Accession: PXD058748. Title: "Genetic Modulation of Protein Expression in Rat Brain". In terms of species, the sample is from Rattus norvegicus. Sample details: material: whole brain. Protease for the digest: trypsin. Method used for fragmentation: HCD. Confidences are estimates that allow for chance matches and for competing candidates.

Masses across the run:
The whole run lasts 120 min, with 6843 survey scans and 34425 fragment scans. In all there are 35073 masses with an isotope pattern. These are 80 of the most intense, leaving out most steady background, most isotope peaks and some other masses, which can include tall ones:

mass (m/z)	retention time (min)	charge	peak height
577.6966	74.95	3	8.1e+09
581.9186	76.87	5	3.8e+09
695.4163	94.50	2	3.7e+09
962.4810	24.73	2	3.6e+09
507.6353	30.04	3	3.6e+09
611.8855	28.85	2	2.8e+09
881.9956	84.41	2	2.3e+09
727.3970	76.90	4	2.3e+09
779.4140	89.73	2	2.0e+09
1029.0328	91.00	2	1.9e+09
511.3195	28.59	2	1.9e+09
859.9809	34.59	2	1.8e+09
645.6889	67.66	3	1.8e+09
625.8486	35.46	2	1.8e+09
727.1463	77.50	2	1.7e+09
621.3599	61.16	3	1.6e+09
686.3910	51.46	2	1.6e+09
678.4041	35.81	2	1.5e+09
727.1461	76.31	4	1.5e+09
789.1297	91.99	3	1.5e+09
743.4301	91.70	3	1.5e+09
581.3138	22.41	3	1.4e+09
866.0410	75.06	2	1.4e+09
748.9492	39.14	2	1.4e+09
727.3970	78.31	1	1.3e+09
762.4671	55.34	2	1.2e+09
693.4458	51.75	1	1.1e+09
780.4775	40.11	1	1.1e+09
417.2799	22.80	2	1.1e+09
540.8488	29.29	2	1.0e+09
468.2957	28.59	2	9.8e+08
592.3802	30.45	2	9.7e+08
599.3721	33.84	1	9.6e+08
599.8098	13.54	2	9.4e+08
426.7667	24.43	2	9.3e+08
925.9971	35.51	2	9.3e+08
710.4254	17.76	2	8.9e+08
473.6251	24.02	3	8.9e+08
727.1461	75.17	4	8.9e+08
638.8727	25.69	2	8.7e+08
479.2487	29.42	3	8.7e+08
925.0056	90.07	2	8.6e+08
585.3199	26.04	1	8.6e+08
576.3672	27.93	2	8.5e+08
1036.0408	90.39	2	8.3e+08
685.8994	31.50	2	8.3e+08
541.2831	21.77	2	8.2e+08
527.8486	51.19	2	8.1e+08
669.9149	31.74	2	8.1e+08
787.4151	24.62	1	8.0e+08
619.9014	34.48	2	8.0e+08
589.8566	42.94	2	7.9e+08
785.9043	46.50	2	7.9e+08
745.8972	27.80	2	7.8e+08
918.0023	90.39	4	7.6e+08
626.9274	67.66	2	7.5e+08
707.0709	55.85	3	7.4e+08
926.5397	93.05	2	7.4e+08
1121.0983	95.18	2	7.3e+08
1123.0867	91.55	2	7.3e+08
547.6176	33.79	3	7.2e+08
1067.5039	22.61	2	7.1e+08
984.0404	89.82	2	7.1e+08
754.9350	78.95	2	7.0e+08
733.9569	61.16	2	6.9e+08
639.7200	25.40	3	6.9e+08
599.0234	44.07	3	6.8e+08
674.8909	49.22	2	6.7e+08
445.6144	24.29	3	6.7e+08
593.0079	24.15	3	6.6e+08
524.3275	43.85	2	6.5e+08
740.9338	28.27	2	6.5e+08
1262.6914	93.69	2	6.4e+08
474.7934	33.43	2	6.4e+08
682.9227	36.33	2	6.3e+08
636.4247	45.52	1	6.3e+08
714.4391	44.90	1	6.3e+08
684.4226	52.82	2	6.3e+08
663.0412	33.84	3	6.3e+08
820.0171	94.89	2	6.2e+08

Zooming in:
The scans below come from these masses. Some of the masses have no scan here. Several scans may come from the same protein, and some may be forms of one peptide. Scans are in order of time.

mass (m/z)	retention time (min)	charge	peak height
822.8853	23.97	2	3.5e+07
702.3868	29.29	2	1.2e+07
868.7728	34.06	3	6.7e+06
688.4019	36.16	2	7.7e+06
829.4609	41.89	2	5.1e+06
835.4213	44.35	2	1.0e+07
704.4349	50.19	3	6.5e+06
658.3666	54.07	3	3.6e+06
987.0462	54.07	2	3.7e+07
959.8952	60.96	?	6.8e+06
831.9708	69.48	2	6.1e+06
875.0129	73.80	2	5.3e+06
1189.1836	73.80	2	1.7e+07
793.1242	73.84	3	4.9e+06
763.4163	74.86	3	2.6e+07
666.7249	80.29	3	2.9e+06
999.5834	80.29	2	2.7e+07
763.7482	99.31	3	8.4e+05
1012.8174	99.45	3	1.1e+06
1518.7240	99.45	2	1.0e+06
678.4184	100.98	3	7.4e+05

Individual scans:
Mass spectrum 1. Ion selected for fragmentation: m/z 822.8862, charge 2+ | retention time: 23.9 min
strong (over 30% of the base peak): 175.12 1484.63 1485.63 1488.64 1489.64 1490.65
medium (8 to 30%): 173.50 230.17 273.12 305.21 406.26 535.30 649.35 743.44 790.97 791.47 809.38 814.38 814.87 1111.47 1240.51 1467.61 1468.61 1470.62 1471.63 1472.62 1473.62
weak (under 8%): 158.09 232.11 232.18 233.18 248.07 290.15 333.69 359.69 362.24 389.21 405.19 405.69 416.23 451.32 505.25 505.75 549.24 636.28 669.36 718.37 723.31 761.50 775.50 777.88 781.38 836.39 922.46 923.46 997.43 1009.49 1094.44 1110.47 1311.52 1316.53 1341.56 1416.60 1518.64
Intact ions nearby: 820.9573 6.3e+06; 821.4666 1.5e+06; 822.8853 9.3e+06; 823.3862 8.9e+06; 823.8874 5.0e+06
Putative peptide: (tmtpro)-TENC(cam)LSSC(cam)VDR
How sure: very high
Matched peaks: 175.12 (y1), 290.15 (y2), 389.21 (y3), 549.24 (y4), 636.28 (y5), 723.31 (y6), 836.39 (y7), 1110.47 (y9), 406.26 (b1), 535.30 (b2), 649.35 (b3), 809.38 (b4), 922.46 (b5), 1009.49 (b6), 158.09 (y1-NH3), 273.12 (y2-NH3), 781.38 (a4), 305.21 (cleaved tag), 923.46 (b5 iso1)

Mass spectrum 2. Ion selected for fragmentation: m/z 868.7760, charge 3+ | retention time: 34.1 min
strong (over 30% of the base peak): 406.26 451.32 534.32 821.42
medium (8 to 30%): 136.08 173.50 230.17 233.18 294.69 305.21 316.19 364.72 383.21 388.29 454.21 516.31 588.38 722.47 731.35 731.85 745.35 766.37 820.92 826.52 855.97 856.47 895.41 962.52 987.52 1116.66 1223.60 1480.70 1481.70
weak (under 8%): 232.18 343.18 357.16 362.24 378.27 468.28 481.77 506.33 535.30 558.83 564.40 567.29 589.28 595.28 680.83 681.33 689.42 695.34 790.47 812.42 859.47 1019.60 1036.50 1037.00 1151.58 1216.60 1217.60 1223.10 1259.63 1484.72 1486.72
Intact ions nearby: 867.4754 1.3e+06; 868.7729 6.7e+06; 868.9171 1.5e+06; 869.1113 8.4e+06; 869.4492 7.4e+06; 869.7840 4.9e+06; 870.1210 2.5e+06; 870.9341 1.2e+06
Putative peptide: (tmtpro)-TQPPMQYYNSQGDTTHK(tmtpro)
How sure: high
Matched peaks: 451.32 (y1), 588.38 (y2), 294.69 (y2^2), 689.42 (y3), 790.47 (y4), 962.52 (y6), 481.77 (y6^2), 406.26 (b1), 534.32 (b2), 859.47 (b5), 987.52 (b6), 516.31 (b2-H2O), 378.27 (a1), 506.33 (a2), 357.16 (int PMQ), 454.21 (int QPPM), 136.08 (imm. Y), 305.21 (cleaved tag)
Likely interfering peptide: (tmtpro)-TEC(cam)AEPPRDEPPAEGTLK(tmtpro), charge 3, m/z 869.11; its peaks: 535.30 (b2), 564.40 (y2), 695.34 (b3), 722.47 (y4), 766.37 (b4), 895.41 (b5), 1019.60 (y7), 1116.66 (y8)

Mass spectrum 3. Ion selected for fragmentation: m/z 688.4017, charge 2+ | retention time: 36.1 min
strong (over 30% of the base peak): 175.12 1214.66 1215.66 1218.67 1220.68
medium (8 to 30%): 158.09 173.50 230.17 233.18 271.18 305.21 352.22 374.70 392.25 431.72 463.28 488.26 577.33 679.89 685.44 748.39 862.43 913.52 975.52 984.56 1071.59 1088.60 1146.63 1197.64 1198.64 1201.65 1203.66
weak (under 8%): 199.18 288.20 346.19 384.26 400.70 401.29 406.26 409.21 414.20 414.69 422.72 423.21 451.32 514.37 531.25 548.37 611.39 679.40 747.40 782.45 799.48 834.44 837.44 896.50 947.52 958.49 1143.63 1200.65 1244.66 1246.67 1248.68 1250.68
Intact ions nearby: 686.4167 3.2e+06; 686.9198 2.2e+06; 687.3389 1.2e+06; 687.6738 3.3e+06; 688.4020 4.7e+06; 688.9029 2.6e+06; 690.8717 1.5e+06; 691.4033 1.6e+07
Putative peptide: (tmtpro)-SANNGNLLLR
How sure: very high
Matched peaks: 175.12 (y1), 288.20 (y2), 401.29 (y3), 514.37 (y4), 685.44 (y6), 799.48 (y7), 913.52 (y8), 984.56 (y9), 392.25 (b1), 463.28 (b2), 577.33 (b3), 748.39 (b5), 862.43 (b6), 975.52 (b7), 1088.60 (b8), 158.09 (y1-NH3), 271.18 (y2-NH3), 384.26 (y3-NH3), 611.39 (y5-NH3), 782.45 (y7-NH3), 896.50 (y8-NH3), 958.49 (b7-NH3), 834.44 (a6), 947.52 (a7), 679.40 (p-H2O^2), 679.89 (p-NH3^2), 305.21 (cleaved tag)

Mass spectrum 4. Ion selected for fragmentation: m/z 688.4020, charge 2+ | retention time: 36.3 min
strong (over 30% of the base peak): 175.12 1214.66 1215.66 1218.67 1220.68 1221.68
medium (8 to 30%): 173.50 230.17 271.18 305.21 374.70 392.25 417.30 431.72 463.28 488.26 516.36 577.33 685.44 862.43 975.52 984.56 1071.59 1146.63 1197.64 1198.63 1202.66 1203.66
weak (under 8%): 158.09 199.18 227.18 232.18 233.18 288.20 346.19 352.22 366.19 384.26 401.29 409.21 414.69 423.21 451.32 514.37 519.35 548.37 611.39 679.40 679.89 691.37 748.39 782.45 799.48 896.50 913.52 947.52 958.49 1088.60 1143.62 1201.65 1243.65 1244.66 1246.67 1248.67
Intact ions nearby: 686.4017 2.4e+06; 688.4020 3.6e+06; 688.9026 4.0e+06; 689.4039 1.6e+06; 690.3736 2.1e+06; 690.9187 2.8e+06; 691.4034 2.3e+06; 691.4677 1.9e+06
Same precursor as scan 3 and at about the same time. Shared peaks include scan 3's y1, y2, y3, y4, y6, y7, y8 and y9.
Putative peptide: (tmtpro)-SANNGNLLLR
How sure: very high
Matched peaks: 175.12 (y1), 288.20 (y2), 401.29 (y3), 514.37 (y4), 685.44 (y6), 799.48 (y7), 913.52 (y8), 984.56 (y9), 392.25 (b1), 463.28 (b2), 577.33 (b3), 691.37 (b4), 748.39 (b5), 862.43 (b6), 975.52 (b7), 1088.60 (b8), 158.09 (y1-NH3), 271.18 (y2-NH3), 384.26 (y3-NH3), 611.39 (y5-NH3), 782.45 (y7-NH3), 896.50 (y8-NH3), 958.49 (b7-NH3), 947.52 (a7), 679.40 (p-H2O^2), 679.89 (p-NH3^2), 305.21 (cleaved tag)

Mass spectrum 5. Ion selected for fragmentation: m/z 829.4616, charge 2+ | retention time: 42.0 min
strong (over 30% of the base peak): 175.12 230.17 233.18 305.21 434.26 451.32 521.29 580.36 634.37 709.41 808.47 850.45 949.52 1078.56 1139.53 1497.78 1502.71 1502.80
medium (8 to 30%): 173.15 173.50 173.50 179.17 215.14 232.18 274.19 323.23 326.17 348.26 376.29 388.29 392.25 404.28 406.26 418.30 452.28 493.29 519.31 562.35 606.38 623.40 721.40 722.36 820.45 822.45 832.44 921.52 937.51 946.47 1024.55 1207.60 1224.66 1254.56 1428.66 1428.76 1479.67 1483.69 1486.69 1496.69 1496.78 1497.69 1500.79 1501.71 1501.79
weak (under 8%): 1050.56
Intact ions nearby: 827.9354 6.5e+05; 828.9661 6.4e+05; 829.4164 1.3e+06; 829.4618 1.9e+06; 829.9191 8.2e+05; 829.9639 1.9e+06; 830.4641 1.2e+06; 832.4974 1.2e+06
Putative peptide: (tmtpro)-ESLSEVEEK(tmtpro)
How sure: very high
Matched peaks: 451.32 (y1), 580.36 (y2), 709.41 (y3), 808.47 (y4), 937.51 (y5), 1024.55 (y6), 1224.66 (y8), 434.26 (b1), 521.29 (b2), 634.37 (b3), 721.40 (b4), 850.45 (b5), 949.52 (b6), 1078.56 (b7), 1207.60 (b8), 562.35 (y2-H2O), 832.44 (b5-H2O), 406.26 (a1), 493.29 (a2), 606.38 (a3), 822.45 (a5), 921.52 (a6), 1050.56 (a7), 820.45 (p-H2O^2), 305.21 (cleaved tag)

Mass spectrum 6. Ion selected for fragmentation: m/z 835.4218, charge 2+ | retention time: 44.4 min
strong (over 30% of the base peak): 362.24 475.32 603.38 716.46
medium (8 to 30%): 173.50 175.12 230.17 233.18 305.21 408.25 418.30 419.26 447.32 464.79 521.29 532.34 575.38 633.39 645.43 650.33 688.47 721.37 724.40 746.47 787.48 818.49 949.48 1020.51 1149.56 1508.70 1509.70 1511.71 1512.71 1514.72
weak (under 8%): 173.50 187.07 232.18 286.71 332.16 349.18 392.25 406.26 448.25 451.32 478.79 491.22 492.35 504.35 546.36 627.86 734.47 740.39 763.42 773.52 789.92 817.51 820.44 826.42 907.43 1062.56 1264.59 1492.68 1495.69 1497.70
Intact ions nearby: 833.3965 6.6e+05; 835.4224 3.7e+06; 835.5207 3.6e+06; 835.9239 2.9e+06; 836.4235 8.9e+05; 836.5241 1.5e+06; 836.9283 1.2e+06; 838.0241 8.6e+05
Putative peptide: (tmtpro)-TDEIGEIC(cam)VSSR
How sure: very high
Matched peaks: 175.12 (y1), 349.18 (y3), 448.25 (y4), 721.37 (y6), 907.43 (y8), 1020.51 (y9), 1149.56 (y10), 1264.59 (y11), 406.26 (b1), 521.29 (b2), 650.33 (b3), 763.42 (b4), 820.44 (b5), 949.48 (b6), 1062.56 (b7), 332.16 (y3-NH3), 826.42 (p-H2O^2), 305.21 (cleaved tag)

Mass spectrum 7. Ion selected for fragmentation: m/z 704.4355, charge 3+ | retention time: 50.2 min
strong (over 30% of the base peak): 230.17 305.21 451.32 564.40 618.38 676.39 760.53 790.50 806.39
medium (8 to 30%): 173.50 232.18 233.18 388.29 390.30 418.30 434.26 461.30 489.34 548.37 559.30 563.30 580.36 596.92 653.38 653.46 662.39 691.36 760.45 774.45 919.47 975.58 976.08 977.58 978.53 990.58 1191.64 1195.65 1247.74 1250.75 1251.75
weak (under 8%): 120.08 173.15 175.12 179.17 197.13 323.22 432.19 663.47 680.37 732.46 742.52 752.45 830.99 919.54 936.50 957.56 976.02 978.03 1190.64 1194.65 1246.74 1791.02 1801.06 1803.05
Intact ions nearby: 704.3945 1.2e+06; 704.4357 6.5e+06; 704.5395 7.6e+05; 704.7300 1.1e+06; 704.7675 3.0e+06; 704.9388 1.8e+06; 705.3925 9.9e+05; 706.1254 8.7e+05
Putative peptide: (tmtpro)-EEQDIK(tmtpro)PVIK(tmtpro)
How sure: very high
Matched peaks: 451.32 (y1), 564.40 (y2), 663.47 (y3), 760.53 (y4), 596.92 (y5^2), 653.46 (y6^2), 434.26 (b1), 563.30 (b2), 691.36 (b3), 806.39 (b4), 919.47 (b5), 676.39 (b6^2), 774.45 (b8^2), 830.99 (b9^2), 742.52 (y4-H2O), 305.21 (cleaved tag)

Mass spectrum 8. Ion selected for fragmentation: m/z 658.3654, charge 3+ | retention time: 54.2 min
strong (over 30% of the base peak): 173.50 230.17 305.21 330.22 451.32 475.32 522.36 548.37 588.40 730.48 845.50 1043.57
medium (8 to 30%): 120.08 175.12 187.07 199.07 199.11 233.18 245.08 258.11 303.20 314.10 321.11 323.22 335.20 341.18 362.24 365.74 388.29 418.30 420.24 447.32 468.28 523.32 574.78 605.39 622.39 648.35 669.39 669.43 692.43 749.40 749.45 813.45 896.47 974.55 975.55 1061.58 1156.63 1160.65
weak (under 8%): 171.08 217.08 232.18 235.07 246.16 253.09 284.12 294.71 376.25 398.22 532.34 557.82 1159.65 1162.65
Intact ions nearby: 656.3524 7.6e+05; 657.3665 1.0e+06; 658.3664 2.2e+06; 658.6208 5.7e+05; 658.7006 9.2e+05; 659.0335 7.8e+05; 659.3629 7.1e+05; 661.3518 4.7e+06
Putative peptide: (tmtpro)-GILAADESVGSM(ox)AK(tmtpro)
How sure: very high
Matched peaks: 451.32 (y1), 522.36 (y2), 669.39 (y3), 335.20 (y3^2), 813.45 (y5), 362.24 (b1), 475.32 (b2), 588.40 (b3), 730.48 (b5), 845.50 (b6), 974.55 (b7), 1061.58 (b8), 1160.65 (b9), 605.39 (y3-CH4SO), 303.20 (y3-CH4SO^2), 692.43 (y4-CH4SO), 749.45 (y5-CH4SO), 398.22 (y5-H2O^2), 1043.57 (b8-H2O), 447.32 (a2), 187.07 (int AD), 199.07 (int ES-H2O), 217.08 (int ES), 235.07 (int SM(ox)), 245.08 (int DE), 258.11 (int AAD), 305.21 (cleaved tag), 975.55 (b7 iso1)

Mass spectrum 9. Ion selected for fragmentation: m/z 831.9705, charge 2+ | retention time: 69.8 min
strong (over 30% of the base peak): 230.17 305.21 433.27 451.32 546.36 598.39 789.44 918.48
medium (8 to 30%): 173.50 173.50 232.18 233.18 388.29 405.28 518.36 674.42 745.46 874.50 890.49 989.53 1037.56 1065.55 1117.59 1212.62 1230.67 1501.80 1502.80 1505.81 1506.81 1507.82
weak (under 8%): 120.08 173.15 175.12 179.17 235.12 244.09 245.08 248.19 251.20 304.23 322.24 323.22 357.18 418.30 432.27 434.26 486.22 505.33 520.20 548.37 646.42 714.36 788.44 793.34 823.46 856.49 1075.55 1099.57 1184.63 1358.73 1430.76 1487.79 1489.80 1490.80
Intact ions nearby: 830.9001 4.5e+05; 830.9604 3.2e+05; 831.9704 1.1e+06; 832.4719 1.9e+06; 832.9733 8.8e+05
Putative peptide: (tmtpro)-QIQDEFFK(tmtpro)
How sure: very high
Matched peaks: 451.32 (y1), 598.39 (y2), 745.46 (y3), 874.50 (y4), 989.53 (y5), 1117.59 (y6), 1230.67 (y7), 433.27 (b1), 546.36 (b2), 674.42 (b3), 789.44 (b4), 918.48 (b5), 1065.55 (b6), 1212.62 (b7), 856.49 (y4-H2O), 1099.57 (y6-H2O), 405.28 (a1), 518.36 (a2), 646.42 (a3), 890.49 (a5), 1037.56 (a6), 1184.63 (a7), 823.46 (p-NH3^2), 244.09 (int QD), 245.08 (int DE), 357.18 (int IQD), 486.22 (int IQDE), 520.20 (int QDEF), 120.08 (imm. F), 305.21 (cleaved tag)

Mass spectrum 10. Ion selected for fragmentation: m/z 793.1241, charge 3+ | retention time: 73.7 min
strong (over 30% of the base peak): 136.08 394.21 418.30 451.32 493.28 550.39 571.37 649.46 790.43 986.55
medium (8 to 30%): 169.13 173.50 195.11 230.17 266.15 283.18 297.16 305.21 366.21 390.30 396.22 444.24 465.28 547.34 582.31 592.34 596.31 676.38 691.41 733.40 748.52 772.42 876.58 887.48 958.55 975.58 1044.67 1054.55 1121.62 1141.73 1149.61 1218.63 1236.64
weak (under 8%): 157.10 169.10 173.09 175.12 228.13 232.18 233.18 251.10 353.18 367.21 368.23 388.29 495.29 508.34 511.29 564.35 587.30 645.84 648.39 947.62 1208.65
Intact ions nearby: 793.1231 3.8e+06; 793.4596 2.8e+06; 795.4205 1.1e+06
Putative peptide: (tmtpro)-LEEGGPVYSPPAQVVVK(tmtpro)
How sure: very high
Matched peaks: 451.32 (y1), 550.39 (y2), 649.46 (y3), 748.52 (y4), 876.58 (y5), 947.62 (y6), 1044.67 (y7), 1141.73 (y8), 571.37 (y8^2), 418.30 (b1), 547.34 (b2), 676.38 (b3), 733.40 (b4), 790.43 (b5), 887.48 (b6), 986.55 (b7), 1149.61 (b8), 1236.64 (b9), 772.42 (b5-H2O), 1218.63 (b9-H2O), 390.30 (a1), 648.39 (a3), 958.55 (a7), 1121.62 (a8), 1208.65 (a9), 169.10 (int PA), 195.11 (int PP), 228.13 (int QV), 251.10 (int YS), 266.15 (int PPA), 297.16 (int PAQ), 353.18 (int SPPA), 394.21 (int PPAQ), 396.22 (int PAQV), 493.28 (int PPAQV), 495.29 (int PAQVV), 592.34 (int PPAQVV), 136.08 (imm. Y), 305.21 (cleaved tag)

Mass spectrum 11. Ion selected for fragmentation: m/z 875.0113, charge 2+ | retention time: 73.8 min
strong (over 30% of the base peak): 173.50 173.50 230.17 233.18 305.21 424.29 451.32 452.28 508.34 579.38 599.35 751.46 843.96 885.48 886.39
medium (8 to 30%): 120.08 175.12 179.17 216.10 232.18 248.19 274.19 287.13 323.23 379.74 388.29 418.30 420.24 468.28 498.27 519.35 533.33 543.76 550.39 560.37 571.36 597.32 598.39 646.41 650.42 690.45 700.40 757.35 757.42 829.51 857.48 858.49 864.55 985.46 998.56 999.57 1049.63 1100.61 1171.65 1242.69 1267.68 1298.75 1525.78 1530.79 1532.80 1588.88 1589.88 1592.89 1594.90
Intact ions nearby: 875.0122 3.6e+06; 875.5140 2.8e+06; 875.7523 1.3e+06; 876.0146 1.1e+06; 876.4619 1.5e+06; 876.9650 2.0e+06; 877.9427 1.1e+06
Putative peptide: (tmtpro)-FFTGQITAAGK(tmtpro)
How sure: very high
Matched peaks: 451.32 (y1), 508.34 (y2), 579.38 (y3), 650.42 (y4), 751.46 (y5), 864.55 (y6), 1049.63 (y8), 452.28 (b1), 599.35 (b2), 700.40 (b3), 757.42 (b4), 885.48 (b5), 998.56 (b6), 424.29 (a1), 571.36 (a2), 857.48 (a5), 287.13 (int TGQ), 120.08 (imm. F), 305.21 (cleaved tag), 858.49 (a5 iso1), 999.57 (b6 iso1)

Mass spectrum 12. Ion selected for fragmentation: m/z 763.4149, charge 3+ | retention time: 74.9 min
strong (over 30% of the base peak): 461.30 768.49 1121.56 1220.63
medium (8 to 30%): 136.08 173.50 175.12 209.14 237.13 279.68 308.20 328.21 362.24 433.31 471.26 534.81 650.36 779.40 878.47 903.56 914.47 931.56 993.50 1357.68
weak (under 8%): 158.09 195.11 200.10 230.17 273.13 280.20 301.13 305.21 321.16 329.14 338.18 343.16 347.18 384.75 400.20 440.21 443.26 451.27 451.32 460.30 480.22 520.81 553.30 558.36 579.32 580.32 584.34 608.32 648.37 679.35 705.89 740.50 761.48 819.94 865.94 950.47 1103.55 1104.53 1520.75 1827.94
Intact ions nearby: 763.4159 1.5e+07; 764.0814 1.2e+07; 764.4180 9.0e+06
Putative peptide: (tmtpro)-GVPPLYHVQDVEAQIYR
How sure: very high
Matched peaks: 175.12 (y1), 338.18 (y2), 451.27 (y3), 579.32 (y4), 650.36 (y5), 779.40 (y6), 878.47 (y7), 993.50 (y8), 1121.56 (y9), 1220.63 (y10), 1357.68 (y11), 679.35 (y11^2), 1520.75 (y12), 865.94 (y14^2), 1827.94 (y15), 914.47 (y15^2), 362.24 (b1), 461.30 (b2), 558.36 (b3), 768.49 (b5), 931.56 (b6), 534.81 (b7^2), 584.34 (b8^2), 648.37 (b9^2), 705.89 (b10^2), 819.94 (b12^2), 158.09 (y1-NH3), 321.16 (y2-NH3), 1103.55 (y9-H2O), 1104.53 (y9-NH3), 433.31 (a2), 740.50 (a5), 903.56 (a6), 195.11 (int PP), 200.10 (int AQ), 209.14 (int HV-CO), 237.13 (int HV), 273.13 (int YH-CO), 301.13 (int YH), 308.20 (int PPL), 329.14 (int EAQ), 343.16 (int VQD), 400.20 (int YHV), 471.26 (int PPLY), 480.22 (int HVQD), 608.32 (int PPLYH), 136.08 (imm. Y), 305.21 (cleaved tag)

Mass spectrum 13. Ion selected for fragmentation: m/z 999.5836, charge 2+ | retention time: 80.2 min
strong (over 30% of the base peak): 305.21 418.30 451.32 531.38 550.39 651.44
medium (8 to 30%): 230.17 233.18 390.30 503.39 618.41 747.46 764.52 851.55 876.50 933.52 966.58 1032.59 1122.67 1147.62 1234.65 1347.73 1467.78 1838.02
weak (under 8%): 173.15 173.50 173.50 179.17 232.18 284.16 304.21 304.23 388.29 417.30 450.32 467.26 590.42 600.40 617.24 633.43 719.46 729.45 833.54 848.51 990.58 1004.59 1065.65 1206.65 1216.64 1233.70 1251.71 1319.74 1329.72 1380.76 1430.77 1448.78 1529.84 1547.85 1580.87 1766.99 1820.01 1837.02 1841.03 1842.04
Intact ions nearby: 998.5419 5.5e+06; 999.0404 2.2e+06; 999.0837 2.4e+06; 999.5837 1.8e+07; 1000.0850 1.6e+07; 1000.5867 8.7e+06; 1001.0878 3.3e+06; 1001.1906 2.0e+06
Putative peptide: (tmtpro)-LISEEGVDSLTVK(tmtpro)
How sure: very high
Matched peaks: 451.32 (y1), 550.39 (y2), 651.44 (y3), 764.52 (y4), 851.55 (y5), 966.58 (y6), 1065.65 (y7), 1122.67 (y8), 1251.71 (y9), 1380.76 (y10), 1467.78 (y11), 1580.87 (y12), 418.30 (b1), 531.38 (b2), 618.41 (b3), 747.46 (b4), 876.50 (b5), 933.52 (b6), 1032.59 (b7), 1147.62 (b8), 1234.65 (b9), 1347.73 (b10), 1448.78 (b11), 1547.85 (b12), 633.43 (y3-H2O), 833.54 (y5-H2O), 1233.70 (y9-H2O), 600.40 (b3-H2O), 729.45 (b4-H2O), 1216.64 (b9-H2O), 1329.72 (b10-H2O), 1430.77 (b11-H2O), 1529.84 (b12-H2O), 390.30 (a1), 503.39 (a2), 590.42 (a3), 719.46 (a4), 848.51 (a5), 1004.59 (a7), 1206.65 (a9), 1319.74 (a10), 990.58 (p-H2O^2), 305.21 (cleaved tag)

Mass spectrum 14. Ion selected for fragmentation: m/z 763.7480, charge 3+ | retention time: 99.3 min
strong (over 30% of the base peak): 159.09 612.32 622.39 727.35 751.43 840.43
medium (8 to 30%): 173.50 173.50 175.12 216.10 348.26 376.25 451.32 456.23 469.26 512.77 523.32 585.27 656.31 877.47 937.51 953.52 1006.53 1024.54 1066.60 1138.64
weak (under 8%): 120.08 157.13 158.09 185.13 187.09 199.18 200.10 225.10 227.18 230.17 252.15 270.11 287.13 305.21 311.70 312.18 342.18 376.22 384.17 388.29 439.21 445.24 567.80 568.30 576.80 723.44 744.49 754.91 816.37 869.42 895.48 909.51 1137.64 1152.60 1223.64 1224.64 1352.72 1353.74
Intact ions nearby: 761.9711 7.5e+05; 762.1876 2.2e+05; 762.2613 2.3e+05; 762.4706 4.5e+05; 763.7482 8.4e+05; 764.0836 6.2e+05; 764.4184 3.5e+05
Putative peptide: (tmtpro)-AFVEWSQALLLAAEGSHR
How sure: very high
Matched peaks: 175.12 (y1), 312.18 (y2), 456.23 (y4), 585.27 (y5), 656.31 (y6), 727.35 (y7), 840.43 (y8), 953.52 (y9), 1066.60 (y10), 1137.64 (y11), 1352.72 (y13), 376.25 (b1), 523.32 (b2), 622.39 (b3), 751.43 (b4), 937.51 (b5), 1024.54 (b6), 1152.60 (b7), 1223.64 (b8), 158.09 (y1-NH3), 439.21 (y4-NH3), 1006.53 (b6-H2O), 348.26 (a1), 723.44 (a4), 909.51 (a5), 157.13 (int AL-CO), 185.13 (int AL), 199.18 (int LL-CO), 200.10 (int QA), 216.10 (int SQ), 225.10 (int SH), 227.18 (int LL), 287.13 (int SQA), 120.08 (imm. F), 159.09 (imm. W), 305.21 (cleaved tag), 1224.64 (b8 iso1)

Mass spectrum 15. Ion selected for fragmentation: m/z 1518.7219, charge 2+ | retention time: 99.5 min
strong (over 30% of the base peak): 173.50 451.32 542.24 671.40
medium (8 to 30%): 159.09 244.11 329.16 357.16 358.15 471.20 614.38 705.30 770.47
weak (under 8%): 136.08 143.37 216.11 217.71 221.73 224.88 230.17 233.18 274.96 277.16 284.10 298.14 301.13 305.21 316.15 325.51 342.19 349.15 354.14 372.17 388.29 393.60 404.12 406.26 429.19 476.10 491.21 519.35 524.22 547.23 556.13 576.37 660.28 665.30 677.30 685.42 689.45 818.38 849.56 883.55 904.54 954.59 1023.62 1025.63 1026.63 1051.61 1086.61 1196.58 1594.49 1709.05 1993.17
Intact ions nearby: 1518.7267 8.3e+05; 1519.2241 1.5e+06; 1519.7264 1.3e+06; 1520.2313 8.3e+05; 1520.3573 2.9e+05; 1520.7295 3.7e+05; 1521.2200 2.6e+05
Putative peptide: (ac)-AGWNAYIDSLMADGTC(cam)QDAAIVGYK(tmtpro)
How sure: very high
Matched peaks: 451.32 (y1), 614.38 (y2), 671.40 (y3), 770.47 (y4), 883.55 (y5), 954.59 (y6), 1025.63 (y7), 357.16 (b3), 471.20 (b4), 542.24 (b5), 705.30 (b6), 818.38 (b7), 524.22 (b5-H2O), 329.16 (a3), 677.30 (a6), 216.11 (int GW-CO), 244.11 (int GW), 277.16 (int YI), 298.14 (int IDS-H2O), 301.13 (int WN), 316.15 (int IDS), 349.15 (int NAY), 358.15 (int GWN), 372.17 (int WNA), 404.12 (int C(cam)QD), 429.19 (int GWNA), 136.08 (imm. Y), 159.09 (imm. W), 305.21 (cleaved tag), 1026.63 (y7 iso1)

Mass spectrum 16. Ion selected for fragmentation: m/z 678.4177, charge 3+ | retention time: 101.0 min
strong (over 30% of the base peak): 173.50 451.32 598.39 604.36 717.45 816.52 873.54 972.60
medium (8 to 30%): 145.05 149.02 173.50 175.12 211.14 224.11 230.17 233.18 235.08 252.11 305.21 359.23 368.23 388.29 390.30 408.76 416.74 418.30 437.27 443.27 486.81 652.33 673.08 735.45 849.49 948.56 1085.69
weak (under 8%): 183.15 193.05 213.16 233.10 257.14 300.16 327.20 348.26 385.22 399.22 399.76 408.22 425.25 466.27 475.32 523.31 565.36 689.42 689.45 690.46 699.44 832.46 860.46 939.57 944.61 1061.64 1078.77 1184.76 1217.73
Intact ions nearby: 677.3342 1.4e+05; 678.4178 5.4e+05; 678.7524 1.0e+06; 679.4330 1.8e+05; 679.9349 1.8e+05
Putative peptide: (tmtpro)-IGELVGVLVNHFK(tmtpro)
How sure: very high
Matched peaks: 451.32 (y1), 598.39 (y2), 735.45 (y3), 368.23 (y3^2), 849.49 (y4), 425.25 (y4^2), 948.56 (y5), 1061.64 (y6), 1217.73 (y8), 418.30 (b1), 475.32 (b2), 604.36 (b3), 717.45 (b4), 816.52 (b5), 873.54 (b6), 972.60 (b7), 1085.69 (b8), 1184.76 (b9), 832.46 (y4-NH3), 416.74 (y4-NH3^2), 466.27 (y5-NH3^2), 699.44 (b4-H2O), 390.30 (a1), 689.45 (a4), 944.61 (a7), 213.16 (int LV), 224.11 (int NH-CO), 252.11 (int NH), 300.16 (int GEL), 327.20 (int LVN), 305.21 (cleaved tag)

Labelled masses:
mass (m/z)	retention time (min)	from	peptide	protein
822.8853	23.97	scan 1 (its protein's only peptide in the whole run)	(tmtpro)-TENC(cam)LSSC(cam)VDR	Timm8b (rests on one peptide)
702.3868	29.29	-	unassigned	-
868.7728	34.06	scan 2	(tmtpro)-TQPPMQYYNSQGDTTHK(tmtpro)	Pkp4
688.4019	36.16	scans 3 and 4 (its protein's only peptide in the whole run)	(tmtpro)-SANNGNLLLR	Ssb (rests on one peptide)
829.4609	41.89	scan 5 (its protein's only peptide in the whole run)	(tmtpro)-ESLSEVEEK(tmtpro)	Lrrfip2 (rests on one peptide)
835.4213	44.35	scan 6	(tmtpro)-TDEIGEIC(cam)VSSR	Dip2b
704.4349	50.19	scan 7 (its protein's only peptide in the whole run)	(tmtpro)-EEQDIK(tmtpro)PVIK(tmtpro)	Safb2 (rests on one peptide)
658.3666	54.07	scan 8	(tmtpro)-GILAADESVGSM(ox)AK(tmtpro)	Aldoc
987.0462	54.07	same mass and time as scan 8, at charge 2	(tmtpro)-GILAADESVGSM(ox)AK(tmtpro)	Aldoc
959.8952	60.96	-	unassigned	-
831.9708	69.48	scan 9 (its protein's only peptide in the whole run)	(tmtpro)-QIQDEFFK(tmtpro)	Armt1 (rests on one peptide)
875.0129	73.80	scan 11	(tmtpro)-FFTGQITAAGK(tmtpro)	Nnt
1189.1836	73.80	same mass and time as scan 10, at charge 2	(tmtpro)-LEEGGPVYSPPAQVVVK(tmtpro)	Letm1
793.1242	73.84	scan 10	(tmtpro)-LEEGGPVYSPPAQVVVK(tmtpro)	Letm1
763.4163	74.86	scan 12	(tmtpro)-GVPPLYHVQDVEAQIYR	Mtx3
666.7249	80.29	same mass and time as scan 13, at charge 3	(tmtpro)-LISEEGVDSLTVK(tmtpro)	Letm1
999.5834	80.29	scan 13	(tmtpro)-LISEEGVDSLTVK(tmtpro)	Letm1
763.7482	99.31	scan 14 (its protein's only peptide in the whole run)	(tmtpro)-AFVEWSQALLLAAEGSHR	Eef1d (or a close relative) (rests on one peptide)
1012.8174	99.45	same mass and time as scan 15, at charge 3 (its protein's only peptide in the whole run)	(ac)-AGWNAYIDSLMADGTC(cam)QDAAIVGYK(tmtpro)	Pfn1 (rests on one peptide)
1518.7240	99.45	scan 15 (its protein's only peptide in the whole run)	(ac)-AGWNAYIDSLMADGTC(cam)QDAAIVGYK(tmtpro)	Pfn1 (rests on one peptide)
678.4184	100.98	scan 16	(tmtpro)-IGELVGVLVNHFK(tmtpro)	Myo1d

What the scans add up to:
- Scans 10 and 13: 2 peptides of Mitochondrial proton/calcium exchanger protein (Letm1, Q5XIN6). These scans cover residues 133-149 and 360-372 of its 739 residues.